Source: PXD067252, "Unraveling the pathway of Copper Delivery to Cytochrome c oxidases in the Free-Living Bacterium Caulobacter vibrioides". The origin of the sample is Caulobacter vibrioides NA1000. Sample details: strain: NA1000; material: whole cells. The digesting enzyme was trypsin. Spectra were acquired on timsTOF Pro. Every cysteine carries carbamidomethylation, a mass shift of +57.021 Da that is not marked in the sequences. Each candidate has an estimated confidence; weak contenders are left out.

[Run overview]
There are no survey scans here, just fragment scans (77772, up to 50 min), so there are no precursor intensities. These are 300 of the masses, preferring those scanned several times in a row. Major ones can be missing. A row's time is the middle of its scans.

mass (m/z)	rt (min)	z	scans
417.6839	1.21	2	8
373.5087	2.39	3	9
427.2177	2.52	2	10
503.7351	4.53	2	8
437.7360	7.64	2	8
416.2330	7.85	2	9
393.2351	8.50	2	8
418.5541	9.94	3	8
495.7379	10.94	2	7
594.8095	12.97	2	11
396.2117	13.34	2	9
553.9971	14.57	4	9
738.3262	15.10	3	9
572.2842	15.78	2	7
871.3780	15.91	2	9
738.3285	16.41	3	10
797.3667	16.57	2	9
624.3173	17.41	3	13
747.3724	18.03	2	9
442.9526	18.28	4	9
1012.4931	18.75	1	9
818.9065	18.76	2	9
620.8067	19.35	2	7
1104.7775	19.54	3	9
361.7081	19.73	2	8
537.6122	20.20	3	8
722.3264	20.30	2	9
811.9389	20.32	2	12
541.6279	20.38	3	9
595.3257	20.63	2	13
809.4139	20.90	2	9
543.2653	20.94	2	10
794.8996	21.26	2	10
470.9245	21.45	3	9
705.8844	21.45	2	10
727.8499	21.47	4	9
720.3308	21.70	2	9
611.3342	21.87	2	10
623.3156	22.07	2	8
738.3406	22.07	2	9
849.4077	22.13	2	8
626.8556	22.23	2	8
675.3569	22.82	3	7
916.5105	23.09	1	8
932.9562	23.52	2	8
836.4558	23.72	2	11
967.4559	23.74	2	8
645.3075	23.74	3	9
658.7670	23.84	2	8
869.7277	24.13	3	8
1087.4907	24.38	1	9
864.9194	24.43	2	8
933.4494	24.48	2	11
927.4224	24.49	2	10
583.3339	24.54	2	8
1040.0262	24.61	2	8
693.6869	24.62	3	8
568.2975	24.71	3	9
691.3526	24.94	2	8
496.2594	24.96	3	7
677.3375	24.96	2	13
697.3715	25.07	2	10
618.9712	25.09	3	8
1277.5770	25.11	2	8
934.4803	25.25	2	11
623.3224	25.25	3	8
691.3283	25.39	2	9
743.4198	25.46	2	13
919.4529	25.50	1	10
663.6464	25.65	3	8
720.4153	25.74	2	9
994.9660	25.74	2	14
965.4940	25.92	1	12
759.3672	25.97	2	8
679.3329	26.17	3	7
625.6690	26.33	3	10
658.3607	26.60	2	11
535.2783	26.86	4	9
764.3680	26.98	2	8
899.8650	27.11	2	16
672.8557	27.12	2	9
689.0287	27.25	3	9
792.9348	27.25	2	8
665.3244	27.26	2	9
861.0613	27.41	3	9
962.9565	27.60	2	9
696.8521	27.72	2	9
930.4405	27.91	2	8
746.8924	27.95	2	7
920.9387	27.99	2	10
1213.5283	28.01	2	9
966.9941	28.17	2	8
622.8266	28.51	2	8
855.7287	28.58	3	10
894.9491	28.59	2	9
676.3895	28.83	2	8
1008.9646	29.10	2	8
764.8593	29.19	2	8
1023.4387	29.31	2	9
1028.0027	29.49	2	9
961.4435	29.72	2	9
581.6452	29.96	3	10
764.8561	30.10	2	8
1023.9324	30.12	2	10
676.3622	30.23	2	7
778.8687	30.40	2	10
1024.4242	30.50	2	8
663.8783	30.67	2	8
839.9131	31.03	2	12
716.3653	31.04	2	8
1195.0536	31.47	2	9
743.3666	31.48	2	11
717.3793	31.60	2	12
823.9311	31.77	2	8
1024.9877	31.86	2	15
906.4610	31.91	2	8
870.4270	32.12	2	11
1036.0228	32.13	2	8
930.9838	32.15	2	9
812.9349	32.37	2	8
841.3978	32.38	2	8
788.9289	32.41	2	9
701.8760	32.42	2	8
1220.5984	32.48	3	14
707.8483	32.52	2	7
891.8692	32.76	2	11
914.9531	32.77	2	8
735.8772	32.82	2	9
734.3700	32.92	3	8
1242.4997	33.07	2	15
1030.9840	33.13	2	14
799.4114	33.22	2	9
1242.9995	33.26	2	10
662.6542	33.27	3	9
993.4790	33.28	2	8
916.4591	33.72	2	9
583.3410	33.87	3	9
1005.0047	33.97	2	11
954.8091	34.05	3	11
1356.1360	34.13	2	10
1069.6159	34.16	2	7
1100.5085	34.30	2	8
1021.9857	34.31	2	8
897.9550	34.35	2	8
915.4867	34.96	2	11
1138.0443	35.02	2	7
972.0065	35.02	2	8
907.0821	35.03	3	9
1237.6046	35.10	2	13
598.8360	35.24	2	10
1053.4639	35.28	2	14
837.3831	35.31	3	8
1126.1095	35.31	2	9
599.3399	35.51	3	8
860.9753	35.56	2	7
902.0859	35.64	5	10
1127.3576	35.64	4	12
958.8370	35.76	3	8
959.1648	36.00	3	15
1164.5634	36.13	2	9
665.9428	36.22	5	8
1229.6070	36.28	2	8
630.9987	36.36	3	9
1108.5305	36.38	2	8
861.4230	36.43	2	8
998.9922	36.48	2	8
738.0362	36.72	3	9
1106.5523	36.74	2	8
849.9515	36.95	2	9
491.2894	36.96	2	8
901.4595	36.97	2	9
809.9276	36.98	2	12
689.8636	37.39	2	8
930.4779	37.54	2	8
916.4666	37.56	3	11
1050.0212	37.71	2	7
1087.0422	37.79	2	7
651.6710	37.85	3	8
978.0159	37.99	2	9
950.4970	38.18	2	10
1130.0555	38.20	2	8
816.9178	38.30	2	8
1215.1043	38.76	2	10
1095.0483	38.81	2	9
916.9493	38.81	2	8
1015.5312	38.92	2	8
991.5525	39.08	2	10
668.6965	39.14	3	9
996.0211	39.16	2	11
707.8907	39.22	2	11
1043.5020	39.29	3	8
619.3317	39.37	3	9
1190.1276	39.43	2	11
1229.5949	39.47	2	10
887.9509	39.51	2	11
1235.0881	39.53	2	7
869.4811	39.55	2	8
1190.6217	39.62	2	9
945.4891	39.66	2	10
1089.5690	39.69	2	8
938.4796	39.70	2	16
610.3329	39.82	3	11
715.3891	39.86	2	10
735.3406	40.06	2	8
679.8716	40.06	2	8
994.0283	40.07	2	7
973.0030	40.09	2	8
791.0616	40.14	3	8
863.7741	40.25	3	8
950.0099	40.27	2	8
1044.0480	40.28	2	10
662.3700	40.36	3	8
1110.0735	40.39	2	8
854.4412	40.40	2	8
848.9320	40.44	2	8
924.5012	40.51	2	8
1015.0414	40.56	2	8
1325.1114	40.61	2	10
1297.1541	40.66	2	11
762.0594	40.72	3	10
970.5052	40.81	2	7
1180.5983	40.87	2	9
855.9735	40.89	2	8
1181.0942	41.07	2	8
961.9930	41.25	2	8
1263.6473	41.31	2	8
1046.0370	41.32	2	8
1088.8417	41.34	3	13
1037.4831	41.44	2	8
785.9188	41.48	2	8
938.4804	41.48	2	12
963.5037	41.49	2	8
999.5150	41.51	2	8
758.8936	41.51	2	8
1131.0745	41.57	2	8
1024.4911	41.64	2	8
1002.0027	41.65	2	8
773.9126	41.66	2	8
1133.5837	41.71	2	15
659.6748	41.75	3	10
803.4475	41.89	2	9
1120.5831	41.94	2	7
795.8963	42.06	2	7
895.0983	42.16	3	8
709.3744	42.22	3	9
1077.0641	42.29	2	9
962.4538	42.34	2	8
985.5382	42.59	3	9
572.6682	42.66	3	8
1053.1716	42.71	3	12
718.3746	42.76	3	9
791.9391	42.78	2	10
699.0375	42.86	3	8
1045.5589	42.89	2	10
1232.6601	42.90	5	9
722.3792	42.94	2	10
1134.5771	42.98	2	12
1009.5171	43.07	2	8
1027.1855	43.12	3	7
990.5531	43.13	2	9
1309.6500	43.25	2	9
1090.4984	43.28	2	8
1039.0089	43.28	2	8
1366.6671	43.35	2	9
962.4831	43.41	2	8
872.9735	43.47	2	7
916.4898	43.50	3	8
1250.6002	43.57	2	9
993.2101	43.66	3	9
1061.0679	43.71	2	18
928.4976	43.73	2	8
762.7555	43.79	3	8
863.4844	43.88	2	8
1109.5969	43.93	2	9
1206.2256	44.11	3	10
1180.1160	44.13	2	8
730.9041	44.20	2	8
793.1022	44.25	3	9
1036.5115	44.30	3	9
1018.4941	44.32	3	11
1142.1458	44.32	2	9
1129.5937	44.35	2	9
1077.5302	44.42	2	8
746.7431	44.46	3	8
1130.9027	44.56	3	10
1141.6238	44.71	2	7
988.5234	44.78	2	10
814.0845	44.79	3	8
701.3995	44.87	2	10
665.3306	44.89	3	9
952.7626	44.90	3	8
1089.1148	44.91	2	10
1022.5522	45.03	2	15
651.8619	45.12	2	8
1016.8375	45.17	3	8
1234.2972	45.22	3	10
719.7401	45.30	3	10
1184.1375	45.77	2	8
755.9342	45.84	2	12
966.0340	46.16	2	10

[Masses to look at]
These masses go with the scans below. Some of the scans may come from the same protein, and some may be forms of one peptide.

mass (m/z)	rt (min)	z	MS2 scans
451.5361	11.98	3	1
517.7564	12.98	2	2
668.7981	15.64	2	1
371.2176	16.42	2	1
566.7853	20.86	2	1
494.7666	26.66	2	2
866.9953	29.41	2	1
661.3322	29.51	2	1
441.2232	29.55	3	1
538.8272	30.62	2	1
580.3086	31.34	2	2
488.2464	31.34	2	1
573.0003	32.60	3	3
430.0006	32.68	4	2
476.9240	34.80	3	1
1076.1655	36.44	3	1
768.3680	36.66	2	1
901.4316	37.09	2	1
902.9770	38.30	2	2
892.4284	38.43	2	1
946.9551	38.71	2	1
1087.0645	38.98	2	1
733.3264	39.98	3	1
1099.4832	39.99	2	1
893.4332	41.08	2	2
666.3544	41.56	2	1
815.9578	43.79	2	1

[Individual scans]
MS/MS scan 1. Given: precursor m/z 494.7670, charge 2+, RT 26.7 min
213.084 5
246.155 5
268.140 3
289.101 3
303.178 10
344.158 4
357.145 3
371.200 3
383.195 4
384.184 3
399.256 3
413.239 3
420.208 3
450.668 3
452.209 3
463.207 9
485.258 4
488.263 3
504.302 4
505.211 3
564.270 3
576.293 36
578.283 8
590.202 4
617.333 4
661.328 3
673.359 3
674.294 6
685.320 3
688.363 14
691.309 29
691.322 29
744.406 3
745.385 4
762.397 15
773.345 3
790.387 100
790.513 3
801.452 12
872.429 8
Sequence: VVVDLCQR [very strong]
Protein: Dihydroxy-acid dehydratase (ilvD, B8H367)
Ion assignments:
303.178,y2+
413.239,b4+
463.207,y3+
576.293,y4+
674.294,y5-NH3+
691.322,y5+
790.387,y6+
872.429,y7-NH3+

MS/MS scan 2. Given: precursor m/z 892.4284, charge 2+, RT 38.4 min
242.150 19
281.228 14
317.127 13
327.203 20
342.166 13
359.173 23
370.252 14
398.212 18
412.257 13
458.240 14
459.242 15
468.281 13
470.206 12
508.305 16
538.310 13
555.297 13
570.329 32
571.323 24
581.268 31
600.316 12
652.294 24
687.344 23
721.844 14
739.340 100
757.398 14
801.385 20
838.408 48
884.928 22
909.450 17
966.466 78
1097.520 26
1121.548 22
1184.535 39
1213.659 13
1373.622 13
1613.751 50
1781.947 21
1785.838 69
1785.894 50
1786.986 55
Sequence: VALQGMSMGAVSASDFGR [very strong]
Protein: Endoglucanase H (CCNA_02137, A0A0H3C9N9)
Ion assignments:
242.150,int(LQ)
317.127,int(QGM)
359.173,int(MGAV)
412.257,b4+
581.268,y5+
600.316,b6+
652.294,y6+
687.344,b7+
739.340,y7+
838.408,y8+
909.450,y9+
966.466,y10+
1097.520,y11+
1184.535,y12+
1613.751,y16+

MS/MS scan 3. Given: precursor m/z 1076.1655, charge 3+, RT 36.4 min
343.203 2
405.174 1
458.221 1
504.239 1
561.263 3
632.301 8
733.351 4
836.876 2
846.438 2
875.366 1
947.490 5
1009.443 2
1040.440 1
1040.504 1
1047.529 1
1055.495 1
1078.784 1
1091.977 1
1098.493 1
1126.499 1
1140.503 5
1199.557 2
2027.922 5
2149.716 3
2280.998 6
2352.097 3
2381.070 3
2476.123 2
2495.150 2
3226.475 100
Sequence: VTAADAWCRPAPTGAM[+15.9949]AGGCYVTLTAGVDDR [strong]
Protein: Copper(I)-binding protein (CCNA_03617, A0A0H3CFF5)
Ion assignments:
343.203,b4+
405.174,y3+
458.221,b5+
504.239,y4+
561.263,y5+
632.301,y6+
733.351,y7+
836.876,b16++
846.438,y8+
875.366,b8+
947.490,y9+
1009.443,b20++
1098.493,y22++
1140.503,b22++
1199.557,b11+
2027.922,y20+
2352.097,y23+
2381.070,b23+
2476.123,b24-H2O+
2495.150,y24-NH3+
3226.475,precursor+

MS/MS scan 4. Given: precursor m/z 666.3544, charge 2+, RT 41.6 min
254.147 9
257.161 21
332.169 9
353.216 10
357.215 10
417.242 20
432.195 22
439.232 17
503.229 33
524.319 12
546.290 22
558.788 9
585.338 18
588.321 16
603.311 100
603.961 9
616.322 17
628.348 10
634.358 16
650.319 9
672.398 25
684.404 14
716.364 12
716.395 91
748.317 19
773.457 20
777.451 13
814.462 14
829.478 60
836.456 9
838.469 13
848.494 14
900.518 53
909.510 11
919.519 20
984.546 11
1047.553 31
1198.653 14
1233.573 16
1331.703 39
Sequence: AGGVM[+15.9949]AILGELER [very strong]
Protein: Dihydroxy-acid dehydratase (ilvD, B8H367)
Ion assignments:
417.242,y3+
432.195,b5+
439.232,b6-CH4SO+
503.229,b6+
546.290,y4+
603.311,y5+
634.358,precursor-CH4SO++
716.395,y6+
829.478,y7+
900.518,y8+
1047.553,y9+
1331.703,precursor+

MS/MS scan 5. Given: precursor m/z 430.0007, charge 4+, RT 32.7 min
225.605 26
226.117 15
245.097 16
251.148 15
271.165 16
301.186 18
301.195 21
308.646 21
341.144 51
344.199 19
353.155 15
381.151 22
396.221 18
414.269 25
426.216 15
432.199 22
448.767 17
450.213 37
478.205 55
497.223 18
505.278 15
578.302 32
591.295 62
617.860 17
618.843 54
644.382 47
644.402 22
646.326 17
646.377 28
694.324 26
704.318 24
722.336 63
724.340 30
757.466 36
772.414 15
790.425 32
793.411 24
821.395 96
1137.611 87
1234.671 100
Sequence: AVALKPGADHIMVIGPK [strong]
Protein: Copper(I)-binding protein (CCNA_03617, A0A0H3CFF5)
Ion assignments:
301.186,y3+
341.144,int(PGAD)
344.199,int(IMV)
381.151,int(GADH)
414.269,y4+
478.205,int(PGADH)
505.278,y9++
644.382,y6+
757.466,y7+
1137.611,y11+
1234.671,y12+

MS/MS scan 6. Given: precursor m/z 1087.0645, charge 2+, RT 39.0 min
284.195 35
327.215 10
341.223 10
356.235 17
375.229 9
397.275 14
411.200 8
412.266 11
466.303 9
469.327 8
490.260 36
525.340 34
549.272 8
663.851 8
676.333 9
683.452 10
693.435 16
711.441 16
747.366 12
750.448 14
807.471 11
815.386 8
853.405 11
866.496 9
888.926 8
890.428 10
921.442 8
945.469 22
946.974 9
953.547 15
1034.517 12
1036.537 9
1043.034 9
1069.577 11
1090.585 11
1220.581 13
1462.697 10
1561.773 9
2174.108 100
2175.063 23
Sequence: VIALAGSVGGGAGEISSAADDLSR [very strong]
Protein: Methyl-accepting chemotaxis protein (CCNA_00538, A0A0H3C5P6)
Ion assignments:
284.195,b3+
375.229,y3+
397.275,b4+
490.260,y4+
525.340,b6+
676.333,y6+
683.452,a8+
693.435,b8-H2O+
711.441,b8+
747.366,y7+
750.448,b9-H2O+
807.471,b10-H2O+
853.405,y19++
888.926,y20++
921.442,y9+
945.469,y21++
953.547,b12+
1034.517,y10+
1220.581,y12+
1462.697,y16+
1561.773,y17+

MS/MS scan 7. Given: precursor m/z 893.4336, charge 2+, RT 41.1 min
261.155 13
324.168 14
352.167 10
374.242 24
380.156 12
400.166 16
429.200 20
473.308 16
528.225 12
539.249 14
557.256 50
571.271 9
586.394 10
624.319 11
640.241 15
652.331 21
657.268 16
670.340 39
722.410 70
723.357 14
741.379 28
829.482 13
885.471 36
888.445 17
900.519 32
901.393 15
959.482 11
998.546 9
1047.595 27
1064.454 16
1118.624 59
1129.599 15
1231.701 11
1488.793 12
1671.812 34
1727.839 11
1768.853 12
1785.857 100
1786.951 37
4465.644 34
Sequence: GGPGMQEMLYPTTYLK [strong]
Protein: Dihydroxy-acid dehydratase (ilvD, B8H367)
Ion assignments:
400.166,b5+
528.225,b6+
640.241,b7-NH3+
657.268,b7+
722.410,y6+
885.471,y7+
901.393,b9+
1064.454,b10+
1129.599,y9+
1671.812,y14+
1785.857,precursor+

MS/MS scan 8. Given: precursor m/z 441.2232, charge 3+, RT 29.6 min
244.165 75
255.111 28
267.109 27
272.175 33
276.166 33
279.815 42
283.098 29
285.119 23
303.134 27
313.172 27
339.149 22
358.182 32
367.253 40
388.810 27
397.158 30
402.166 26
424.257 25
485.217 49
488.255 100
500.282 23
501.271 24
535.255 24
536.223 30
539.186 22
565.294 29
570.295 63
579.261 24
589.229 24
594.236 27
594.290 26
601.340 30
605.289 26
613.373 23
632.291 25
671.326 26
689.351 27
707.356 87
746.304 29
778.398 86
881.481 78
Sequence: TNSQIAHEFFK [strong]
Protein: Dihydroxy-acid dehydratase (ilvD, B8H367)
Ion assignments:
285.119,b3-H2O+
303.134,b3+
485.217,int(AHEF)
501.271,y8-H2O++
570.295,y4+
579.261,b10-H2O++
689.351,y5-H2O+
707.356,y5+
778.398,y6+

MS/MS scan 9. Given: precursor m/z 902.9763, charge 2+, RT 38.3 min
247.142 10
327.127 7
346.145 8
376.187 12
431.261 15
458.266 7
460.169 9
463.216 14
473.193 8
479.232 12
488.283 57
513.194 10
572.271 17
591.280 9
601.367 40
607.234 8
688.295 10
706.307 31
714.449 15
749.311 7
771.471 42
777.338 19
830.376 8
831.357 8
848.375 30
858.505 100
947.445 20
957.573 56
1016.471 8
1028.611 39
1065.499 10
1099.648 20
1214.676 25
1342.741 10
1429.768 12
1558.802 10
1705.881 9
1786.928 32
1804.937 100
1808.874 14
Sequence: VFESQDAAVSGILGGQVK [very strong]
Protein: Dihydroxy-acid dehydratase (ilvD, B8H367)
Ion assignments:
247.142,b2+
376.187,b3+
431.261,y4+
460.169,int(ESQD)
463.216,b4+
488.283,y5+
591.280,b5+
601.367,y6+
688.295,b6-H2O+
706.307,b6+
714.449,y7+
771.471,y8+
777.338,b7+
830.376,b8-H2O+
831.357,b8-NH3+
848.375,b8+
858.505,y9+
947.445,b9+
957.573,y10+
1016.471,b10-H2O+
1028.611,y11+
1099.648,y12+
1214.676,y13+
1342.741,y14+
1429.768,y15+
1558.802,y16+
1705.881,y17+
1804.937,precursor+

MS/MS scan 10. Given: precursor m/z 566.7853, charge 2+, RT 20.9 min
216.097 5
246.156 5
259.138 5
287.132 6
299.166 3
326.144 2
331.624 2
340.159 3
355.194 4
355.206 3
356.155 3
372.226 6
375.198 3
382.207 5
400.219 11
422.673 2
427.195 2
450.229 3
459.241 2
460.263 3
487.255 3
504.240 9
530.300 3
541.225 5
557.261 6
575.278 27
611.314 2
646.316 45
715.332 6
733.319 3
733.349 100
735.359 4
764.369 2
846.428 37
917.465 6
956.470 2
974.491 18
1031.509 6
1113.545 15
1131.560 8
Sequence: TGGALSAAEEAR [very strong]
Protein: Endoglucanase H (CCNA_02137, A0A0H3C9N9)
Ion assignments:
216.097,b3+
246.156,y2+
259.138,a4+
287.132,b4+
372.226,a5+
375.198,y3+
382.207,b5-H2O+
400.219,b5+
450.229,y9-H2O++
459.241,y9++
487.255,b6+
504.240,y4+
557.261,y5-H2O+
575.278,y5+
611.314,b8-H2O+
646.316,y6+
715.332,y7-H2O+
733.349,y7+
846.428,y8+
917.465,y9+
956.470,y10-H2O+
974.491,y10+
1031.509,y11+

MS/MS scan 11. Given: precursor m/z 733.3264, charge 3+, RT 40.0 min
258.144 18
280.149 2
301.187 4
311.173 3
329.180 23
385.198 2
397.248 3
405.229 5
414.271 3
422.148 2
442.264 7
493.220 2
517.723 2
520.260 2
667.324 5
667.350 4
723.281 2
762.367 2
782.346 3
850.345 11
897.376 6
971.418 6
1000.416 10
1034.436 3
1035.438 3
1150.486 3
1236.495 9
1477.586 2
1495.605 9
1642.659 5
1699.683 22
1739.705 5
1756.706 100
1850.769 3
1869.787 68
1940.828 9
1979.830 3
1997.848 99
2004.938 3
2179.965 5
Sequence: SLGAIGGFCVSDHDDFDVMR [very strong]
Protein: Serine palmitoyltransferase (spt, A0A0H3C7E9)
Ion assignments:
258.144,b3+
301.187,a4+
311.173,b4-H2O+
329.180,b4+
405.229,y3+
414.271,a5+
422.148,int(GGFC)
442.264,b5+
517.723,y8++
520.260,y4+
667.324,y5+
782.346,y6+
850.345,y14++
897.376,y7+
1034.436,y8+
1035.438,y8+ isotope
1236.495,y10+
1477.586,y12-H2O+
1495.605,y12+
1642.659,y13+
1699.683,y14+
1756.706,y15+
1869.787,y16+
1940.828,y17+
1979.830,y18-H2O+
1997.848,y18+

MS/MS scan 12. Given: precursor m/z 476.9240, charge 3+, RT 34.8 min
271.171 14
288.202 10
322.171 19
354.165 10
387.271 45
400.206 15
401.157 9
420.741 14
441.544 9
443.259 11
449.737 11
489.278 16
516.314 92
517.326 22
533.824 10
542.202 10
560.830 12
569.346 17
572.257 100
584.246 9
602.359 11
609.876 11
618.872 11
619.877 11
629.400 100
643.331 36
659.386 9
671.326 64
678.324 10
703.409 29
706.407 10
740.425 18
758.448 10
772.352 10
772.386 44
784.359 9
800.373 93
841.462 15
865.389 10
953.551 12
Sequence: WRGDGVELEVIR [very strong]
Protein: Endoglucanase H (CCNA_02137, A0A0H3C9N9)
Ion assignments:
288.202,y2+
387.271,y3+
400.206,b3+
420.741,y7-NH3++
516.314,y4+
572.257,b5+
629.400,y5+
643.331,a6+
671.326,b6+
740.425,y6-H2O+
758.448,y6+
800.373,b7+

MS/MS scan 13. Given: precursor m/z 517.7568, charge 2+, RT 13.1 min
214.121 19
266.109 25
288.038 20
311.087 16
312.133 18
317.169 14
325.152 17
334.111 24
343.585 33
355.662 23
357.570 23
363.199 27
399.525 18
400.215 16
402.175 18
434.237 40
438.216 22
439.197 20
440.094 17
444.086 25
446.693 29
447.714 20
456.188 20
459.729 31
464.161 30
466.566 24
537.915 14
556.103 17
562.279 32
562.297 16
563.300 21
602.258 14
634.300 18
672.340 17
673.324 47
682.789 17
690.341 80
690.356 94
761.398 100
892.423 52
Sequence: AAMAQQATSR [very strong]
Protein: Methyl-accepting chemotaxis protein (CCNA_00538, A0A0H3C5P6)
Ion assignments:
363.199,y3+
434.237,y4+
456.188,b5-NH3+
562.297,y5+
672.340,y6-H2O+
673.324,y6-NH3+
690.356,y6+
761.398,y7+
892.423,y8+

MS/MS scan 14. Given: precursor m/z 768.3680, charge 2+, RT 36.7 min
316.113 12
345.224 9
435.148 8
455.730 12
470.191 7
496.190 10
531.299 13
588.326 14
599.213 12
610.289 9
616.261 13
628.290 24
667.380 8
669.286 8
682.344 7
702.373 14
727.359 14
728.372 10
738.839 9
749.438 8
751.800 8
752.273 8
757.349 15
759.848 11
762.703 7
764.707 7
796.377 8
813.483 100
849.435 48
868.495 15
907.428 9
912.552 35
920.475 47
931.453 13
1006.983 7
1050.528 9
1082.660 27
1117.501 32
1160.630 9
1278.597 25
Sequence: VSADNEAFNGWIGR [very strong]
Protein: Endoglucanase H (CCNA_02137, A0A0H3C9N9)
Ion assignments:
345.224,y3+
470.191,b5-NH3+
531.299,y4+
588.326,y5+
616.261,b6+
669.286,b7-H2O+
702.373,y6+
759.848,precursor-NH3++
849.435,y7+
920.475,y8+
1278.597,y11+

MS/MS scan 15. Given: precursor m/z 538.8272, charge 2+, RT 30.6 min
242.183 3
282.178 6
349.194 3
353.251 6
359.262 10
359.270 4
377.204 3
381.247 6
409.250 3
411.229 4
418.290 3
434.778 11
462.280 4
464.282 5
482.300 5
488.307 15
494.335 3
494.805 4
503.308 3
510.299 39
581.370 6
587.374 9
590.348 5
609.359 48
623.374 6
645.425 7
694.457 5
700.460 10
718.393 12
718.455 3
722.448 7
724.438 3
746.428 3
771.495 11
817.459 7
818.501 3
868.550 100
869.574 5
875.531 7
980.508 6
Sequence: LRFATEVIK [strong]
Protein: NADH:flavin oxidoreductase, old yellow enzyme family (CCNA_01879, A0A0H3C9B7)
Ion assignments:
359.262,y3+
488.307,b4+
718.393,b6+
817.459,b7+

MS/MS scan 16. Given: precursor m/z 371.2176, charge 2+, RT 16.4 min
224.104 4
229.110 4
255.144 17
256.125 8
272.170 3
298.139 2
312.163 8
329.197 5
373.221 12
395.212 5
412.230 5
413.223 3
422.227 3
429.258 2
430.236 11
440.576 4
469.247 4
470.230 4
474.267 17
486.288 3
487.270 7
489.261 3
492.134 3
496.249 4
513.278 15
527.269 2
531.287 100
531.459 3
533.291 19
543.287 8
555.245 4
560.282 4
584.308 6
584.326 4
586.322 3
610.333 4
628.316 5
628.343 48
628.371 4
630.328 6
Sequence: LPGTTPR [very strong]
Protein: Endoglucanase H (CCNA_02137, A0A0H3C9N9)
Ion assignments:
255.144,y2-NH3+
272.170,y2+
373.221,y3+
474.267,y4+
513.278,y5-H2O+
531.287,y5+
610.333,y6-H2O+
628.343,y6+

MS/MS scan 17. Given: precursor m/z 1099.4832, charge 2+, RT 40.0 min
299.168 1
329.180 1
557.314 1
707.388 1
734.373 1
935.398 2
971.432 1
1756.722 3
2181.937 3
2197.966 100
Sequence: SLGAIGGFCVSDHDDFDVMR [weak]
Protein: Serine palmitoyltransferase (spt, A0A0H3C7E9), if the peptide is right
Ion assignments:
329.180,b4+
935.398,y16++
1756.722,y15+
2197.966,precursor+

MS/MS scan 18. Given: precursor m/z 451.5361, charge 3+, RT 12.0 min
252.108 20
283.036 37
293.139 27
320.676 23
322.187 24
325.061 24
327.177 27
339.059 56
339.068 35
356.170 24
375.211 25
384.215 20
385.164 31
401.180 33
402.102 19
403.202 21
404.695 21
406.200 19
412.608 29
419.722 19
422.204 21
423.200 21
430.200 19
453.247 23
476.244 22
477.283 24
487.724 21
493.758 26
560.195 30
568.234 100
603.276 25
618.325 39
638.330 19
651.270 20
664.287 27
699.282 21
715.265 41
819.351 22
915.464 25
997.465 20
Sequence: M[+15.9949]PPKPAM[+15.9949]SGMHH [strong] or M[+15.9949]PPKPAMSGM[+15.9949]HH [very weak]
Protein: Copper(I)-binding protein (CCNA_03617, A0A0H3CFF5)
Ion assignments (best match):
293.139,y2+
430.200,precursor-CH4SO+++
568.234,y5+
603.276,y11++
638.330,b6+
651.270,y6-CH4SO+
715.265,y6+
819.351,y8-CH4SO+

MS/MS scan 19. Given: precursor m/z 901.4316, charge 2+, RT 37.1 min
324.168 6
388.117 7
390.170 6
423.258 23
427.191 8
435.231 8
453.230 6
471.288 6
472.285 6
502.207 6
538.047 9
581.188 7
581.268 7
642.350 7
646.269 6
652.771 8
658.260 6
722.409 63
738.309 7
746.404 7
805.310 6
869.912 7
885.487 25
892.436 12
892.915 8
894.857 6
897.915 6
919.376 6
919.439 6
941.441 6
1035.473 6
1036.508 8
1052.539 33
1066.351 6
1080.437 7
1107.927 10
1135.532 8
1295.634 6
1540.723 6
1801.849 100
Sequence: GGPGMQEM[+15.9949]LYPTTYLK [weak] or GGPGM[+15.9949]QEMLYPTTYLK [very weak]
Protein: Dihydroxy-acid dehydratase (ilvD, B8H367), if the peptide is right
Ion assignments (best match):
390.170,int(EM[+15.9949]L)
423.258,y3+
722.409,y6+
885.487,y7+
892.436,precursor-H2O++
892.915,precursor-NH3++
1080.437,b10+
1801.849,precursor+

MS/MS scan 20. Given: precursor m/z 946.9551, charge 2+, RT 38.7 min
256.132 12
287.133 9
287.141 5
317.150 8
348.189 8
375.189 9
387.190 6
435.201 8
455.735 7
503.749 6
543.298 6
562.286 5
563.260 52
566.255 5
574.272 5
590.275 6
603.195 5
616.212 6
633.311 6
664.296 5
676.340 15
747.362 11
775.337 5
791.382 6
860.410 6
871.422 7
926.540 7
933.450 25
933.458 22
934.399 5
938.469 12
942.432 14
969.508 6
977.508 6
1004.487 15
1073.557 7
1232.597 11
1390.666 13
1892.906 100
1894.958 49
Sequence: SSVTQSADLAGEAIGAMER [very strong]
Protein: Methyl-accepting chemotaxis protein (CCNA_00538, A0A0H3C5P6)
Ion assignments:
256.132,b3-H2O+
287.133,y2-NH3+
375.189,b4+
387.190,int(SADL)
435.201,y3+
562.286,a6+
563.260,y5+
590.275,b6+
676.340,y6+
871.422,b9-H2O+
933.450,y9+
1004.487,y10+
1232.597,y12+
1390.666,y14+
1892.906,precursor+

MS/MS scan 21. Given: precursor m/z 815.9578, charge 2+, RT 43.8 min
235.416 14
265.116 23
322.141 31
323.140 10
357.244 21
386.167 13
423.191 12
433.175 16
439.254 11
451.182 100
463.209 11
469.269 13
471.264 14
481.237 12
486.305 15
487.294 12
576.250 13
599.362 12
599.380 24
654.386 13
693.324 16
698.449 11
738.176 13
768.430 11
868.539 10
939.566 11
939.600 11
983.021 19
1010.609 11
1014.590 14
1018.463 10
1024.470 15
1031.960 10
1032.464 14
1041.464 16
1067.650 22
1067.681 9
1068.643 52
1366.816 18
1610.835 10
Sequence: TYGEIGAALGVIEPLK [very strong]
Protein: Serine palmitoyltransferase (spt, A0A0H3C7E9)
Ion assignments:
265.116,b2+
322.141,b3+
357.244,y3+
423.191,a4+
433.175,b4-H2O+
439.254,int(VIEP)
451.182,b4+
469.269,y4-NH3+
599.380,y5+
698.449,y6+
868.539,y8+
939.600,y9+
1010.609,y10+
1067.650,y11+
1366.816,y14+

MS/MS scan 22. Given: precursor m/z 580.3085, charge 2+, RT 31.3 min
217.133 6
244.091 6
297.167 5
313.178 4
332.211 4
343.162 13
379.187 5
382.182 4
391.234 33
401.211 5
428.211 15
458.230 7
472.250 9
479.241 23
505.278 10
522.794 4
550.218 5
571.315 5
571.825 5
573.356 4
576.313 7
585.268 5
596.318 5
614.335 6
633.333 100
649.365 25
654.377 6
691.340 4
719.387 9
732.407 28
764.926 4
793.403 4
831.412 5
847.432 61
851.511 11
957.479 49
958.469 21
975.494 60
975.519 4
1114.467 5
Sequence: AIQDVGANPFK [very strong]
Protein: Serine palmitoyltransferase (spt, A0A0H3C7E9)
Ion assignments:
244.091,int(QD)
343.162,int(QDV)
391.234,y3+
428.211,b4+
479.241,y9-H2O++
505.278,y4+
576.313,y5+
633.333,y6+
732.407,y7+
847.432,y8+
957.479,y9-H2O+
958.469,y9-NH3+
975.494,y9+

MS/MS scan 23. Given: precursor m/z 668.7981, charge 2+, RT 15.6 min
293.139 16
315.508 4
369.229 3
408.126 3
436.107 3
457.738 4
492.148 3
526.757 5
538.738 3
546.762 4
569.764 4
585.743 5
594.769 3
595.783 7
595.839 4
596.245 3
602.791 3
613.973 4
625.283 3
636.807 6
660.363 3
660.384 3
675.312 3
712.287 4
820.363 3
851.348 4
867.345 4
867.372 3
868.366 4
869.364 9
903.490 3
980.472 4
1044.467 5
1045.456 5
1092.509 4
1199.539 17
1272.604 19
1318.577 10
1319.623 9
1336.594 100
Sequence: M[+15.9949]PPKPAMSGMHH [strong]
Protein: Copper(I)-binding protein (CCNA_03617, A0A0H3CFF5)
Ion assignments:
293.139,y2+
546.762,y10++
636.807,precursor-CH4SO++
867.372,y8+
980.472,b10-CH4SO+
1044.467,b10+
1092.509,y10+

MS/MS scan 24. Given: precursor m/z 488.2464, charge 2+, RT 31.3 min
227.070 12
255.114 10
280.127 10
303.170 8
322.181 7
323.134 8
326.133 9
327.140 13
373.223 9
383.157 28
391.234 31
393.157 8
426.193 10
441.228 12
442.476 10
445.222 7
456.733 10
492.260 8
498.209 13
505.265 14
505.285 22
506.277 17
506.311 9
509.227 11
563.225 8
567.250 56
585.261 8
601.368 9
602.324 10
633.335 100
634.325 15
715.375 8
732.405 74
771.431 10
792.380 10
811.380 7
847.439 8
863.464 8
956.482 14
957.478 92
Compared with scan 22, the neutral mass is about 184.12 Da lighter. The peaks in common include scan 22's y3+, y4+, y6+, y7+ and y8+.
Sequence: QDVGANPFK [very strong]
Protein: Serine palmitoyltransferase (spt, A0A0H3C7E9)
Ion assignments:
227.070,b2-NH3+
326.133,b3-NH3+
373.223,y3-H2O+
383.157,b4-NH3+
391.234,y3+
505.285,y4+
567.250,b6-H2O+
585.261,b6+
633.335,y6+
715.375,y7-NH3+
732.405,y7+
811.380,b8-H2O+
847.439,y8+

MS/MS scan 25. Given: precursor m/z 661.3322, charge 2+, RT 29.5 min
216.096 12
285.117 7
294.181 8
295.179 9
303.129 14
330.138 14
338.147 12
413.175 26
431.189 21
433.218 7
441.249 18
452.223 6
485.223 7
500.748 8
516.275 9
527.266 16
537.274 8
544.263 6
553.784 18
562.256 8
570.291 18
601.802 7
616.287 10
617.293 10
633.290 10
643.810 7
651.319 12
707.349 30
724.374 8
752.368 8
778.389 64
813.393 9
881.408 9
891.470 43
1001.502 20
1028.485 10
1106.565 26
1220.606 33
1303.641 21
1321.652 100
Same neutral mass as scan 8, in a different charge state and at about the same time. Recurring here: that scan's b3+, y4+, y5+ and y6+.
Sequence: TNSQIAHEFFK [very strong]
Protein: Dihydroxy-acid dehydratase (ilvD, B8H367)
Ion assignments:
216.096,b2+
285.117,b3-H2O+
294.181,y2+
303.129,b3+
330.138,int(NSQ)
338.147,int(AHE)
413.175,b4-H2O+
431.189,b4+
441.249,y3+
553.784,y9++
570.291,y4+
601.802,y10-H2O++
707.349,y5+
724.374,a7+
752.368,b7+
778.389,y6+
881.408,b8+
891.470,y7+
1028.485,b9+
1106.565,y9+
1220.606,y10+
1321.652,precursor+

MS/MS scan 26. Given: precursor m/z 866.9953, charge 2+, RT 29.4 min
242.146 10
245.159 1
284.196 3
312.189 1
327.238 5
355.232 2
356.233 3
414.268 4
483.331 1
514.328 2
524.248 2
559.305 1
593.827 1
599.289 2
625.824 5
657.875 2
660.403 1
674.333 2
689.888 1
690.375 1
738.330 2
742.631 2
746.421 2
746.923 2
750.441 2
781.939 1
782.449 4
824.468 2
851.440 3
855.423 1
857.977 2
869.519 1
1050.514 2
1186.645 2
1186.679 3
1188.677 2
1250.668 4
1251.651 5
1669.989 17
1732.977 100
Sequence: AVALKPGADHIM[+15.9949]VIGPK [strong]
Protein: Copper(I)-binding protein (CCNA_03617, A0A0H3CFF5)
Ion assignments:
242.146,b3+
327.238,a4+
355.232,b4+
414.268,y4+
483.331,b5+
593.827,y12-CH4SO++
625.824,y12++
657.875,y13-CH4SO++
689.888,y13++
746.421,y14++
746.923,y14++ isotope
781.939,y15++
857.977,precursor-H2O++
1250.668,y12+
1732.977,precursor+

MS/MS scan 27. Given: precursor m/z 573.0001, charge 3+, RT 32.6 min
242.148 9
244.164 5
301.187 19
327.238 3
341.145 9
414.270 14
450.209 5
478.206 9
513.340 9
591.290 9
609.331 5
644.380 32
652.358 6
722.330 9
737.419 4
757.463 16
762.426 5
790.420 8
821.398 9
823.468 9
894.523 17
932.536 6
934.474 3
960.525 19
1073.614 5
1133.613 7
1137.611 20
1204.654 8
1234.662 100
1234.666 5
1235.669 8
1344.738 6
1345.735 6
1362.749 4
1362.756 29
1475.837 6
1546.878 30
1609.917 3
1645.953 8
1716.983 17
The same neutral mass as scan 5, in a different charge state and at about the same time. The peaks in common include that scan's y3+, y4+, y6+, y7+, y11+ and y12+.
Sequence: AVALKPGADHIMVIGPK [very strong]
Protein: Copper(I)-binding protein (CCNA_03617, A0A0H3CFF5)
Ion assignments:
242.148,b3+
244.164,y2+
301.187,y3+
341.145,int(PGAD)
414.270,y4+
478.206,int(PGADH)
513.340,y5+
591.290,int(PGADHI)
644.380,y6+
652.358,b13++
737.419,b15++
757.463,y7+
823.468,b9+
894.523,y8+
932.536,a10+
960.525,b10+
1073.614,b11+
1137.611,y11+
1204.654,b12+
1234.662,y12+
1235.669,y12+ isotope
1344.738,y13-H2O+
1345.735,y13-NH3+
1362.756,y13+
1475.837,y14+
1546.878,y15+
1645.953,y16+
1716.983,precursor+

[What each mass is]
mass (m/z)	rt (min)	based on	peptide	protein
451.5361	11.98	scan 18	M[+15.9949]PPKPAM[+15.9949]SGMHH (site uncertain)	Copper(I)-binding protein (A0A0H3CFF5)
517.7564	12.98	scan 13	AAMAQQATSR	Methyl-accepting chemotaxis protein (A0A0H3C5P6)
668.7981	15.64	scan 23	M[+15.9949]PPKPAMSGMHH	Copper(I)-binding protein (A0A0H3CFF5)
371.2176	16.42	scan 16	LPGTTPR	Endoglucanase H (A0A0H3C9N9)
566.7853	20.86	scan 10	TGGALSAAEEAR	Endoglucanase H (A0A0H3C9N9)
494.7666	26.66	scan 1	VVVDLCQR	ilvD
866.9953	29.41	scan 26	AVALKPGADHIM[+15.9949]VIGPK	Copper(I)-binding protein (A0A0H3CFF5)
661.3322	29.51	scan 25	TNSQIAHEFFK	ilvD
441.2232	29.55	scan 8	TNSQIAHEFFK	ilvD
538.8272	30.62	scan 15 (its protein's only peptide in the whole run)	LRFATEVIK	NADH:flavin oxidoreductase, old yellow enzyme family (A0A0H3C9B7) (rests on one peptide)
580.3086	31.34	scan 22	AIQDVGANPFK	spt
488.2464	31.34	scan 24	QDVGANPFK	spt
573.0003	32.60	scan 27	AVALKPGADHIMVIGPK	Copper(I)-binding protein (A0A0H3CFF5)
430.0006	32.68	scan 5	AVALKPGADHIMVIGPK	Copper(I)-binding protein (A0A0H3CFF5)
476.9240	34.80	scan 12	WRGDGVELEVIR	Endoglucanase H (A0A0H3C9N9)
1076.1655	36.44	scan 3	VTAADAWCRPAPTGAM[+15.9949]AGGCYVTLTAGVDDR	Copper(I)-binding protein (A0A0H3CFF5)
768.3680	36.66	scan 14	VSADNEAFNGWIGR	Endoglucanase H (A0A0H3C9N9)
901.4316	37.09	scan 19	GGPGMQEM[+15.9949]LYPTTYLK (only a guess)	ilvD, if the peptide is right
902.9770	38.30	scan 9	VFESQDAAVSGILGGQVK	ilvD
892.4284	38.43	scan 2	VALQGMSMGAVSASDFGR	Endoglucanase H (A0A0H3C9N9)
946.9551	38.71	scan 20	SSVTQSADLAGEAIGAMER	Methyl-accepting chemotaxis protein (A0A0H3C5P6)
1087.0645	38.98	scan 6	VIALAGSVGGGAGEISSAADDLSR	Methyl-accepting chemotaxis protein (A0A0H3C5P6)
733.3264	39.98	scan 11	SLGAIGGFCVSDHDDFDVMR	spt
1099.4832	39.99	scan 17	SLGAIGGFCVSDHDDFDVMR (uncertain)	spt, if the peptide is right
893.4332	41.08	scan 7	GGPGMQEMLYPTTYLK	ilvD
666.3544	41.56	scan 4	AGGVM[+15.9949]AILGELER	ilvD
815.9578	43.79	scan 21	TYGEIGAALGVIEPLK	spt

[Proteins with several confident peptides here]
- Scans 1, 4, 7, 8, 9 and 25: 5 peptides of Dihydroxy-acid dehydratase (ilvD, B8H367). These scans cover residues 238-245, 329-341, 369-379, 454-471 and 485-500 of its 617 residues. Scan 19 may belong here too.
- Scans 2, 10, 12, 14 and 16: 5 peptides of Endoglucanase H (CCNA_02137, A0A0H3C9N9). These scans cover residues 211-217, 633-644, 858-869 and 908-939 of its 958 residues.
- Scans 3, 5, 18, 23, 26 and 27: 3 peptides of Copper(I)-binding protein (CCNA_03617, A0A0H3CFF5). These scans cover residues 25-55, 95-111 and 140-151 of its 151 residues.
- Scans 6, 13 and 20: 3 peptides of Methyl-accepting chemotaxis protein (CCNA_00538, A0A0H3C5P6). These scans cover residues 342-365, 395-404 and 407-425 of its 598 residues.
- Scans 11, 21, 22 and 24: 4 peptides of Serine palmitoyltransferase (spt, A0A0H3C7E9). These scans cover residues 16-26, 245-264 and 385-400 of its 404 residues. Scan 17 may belong here too.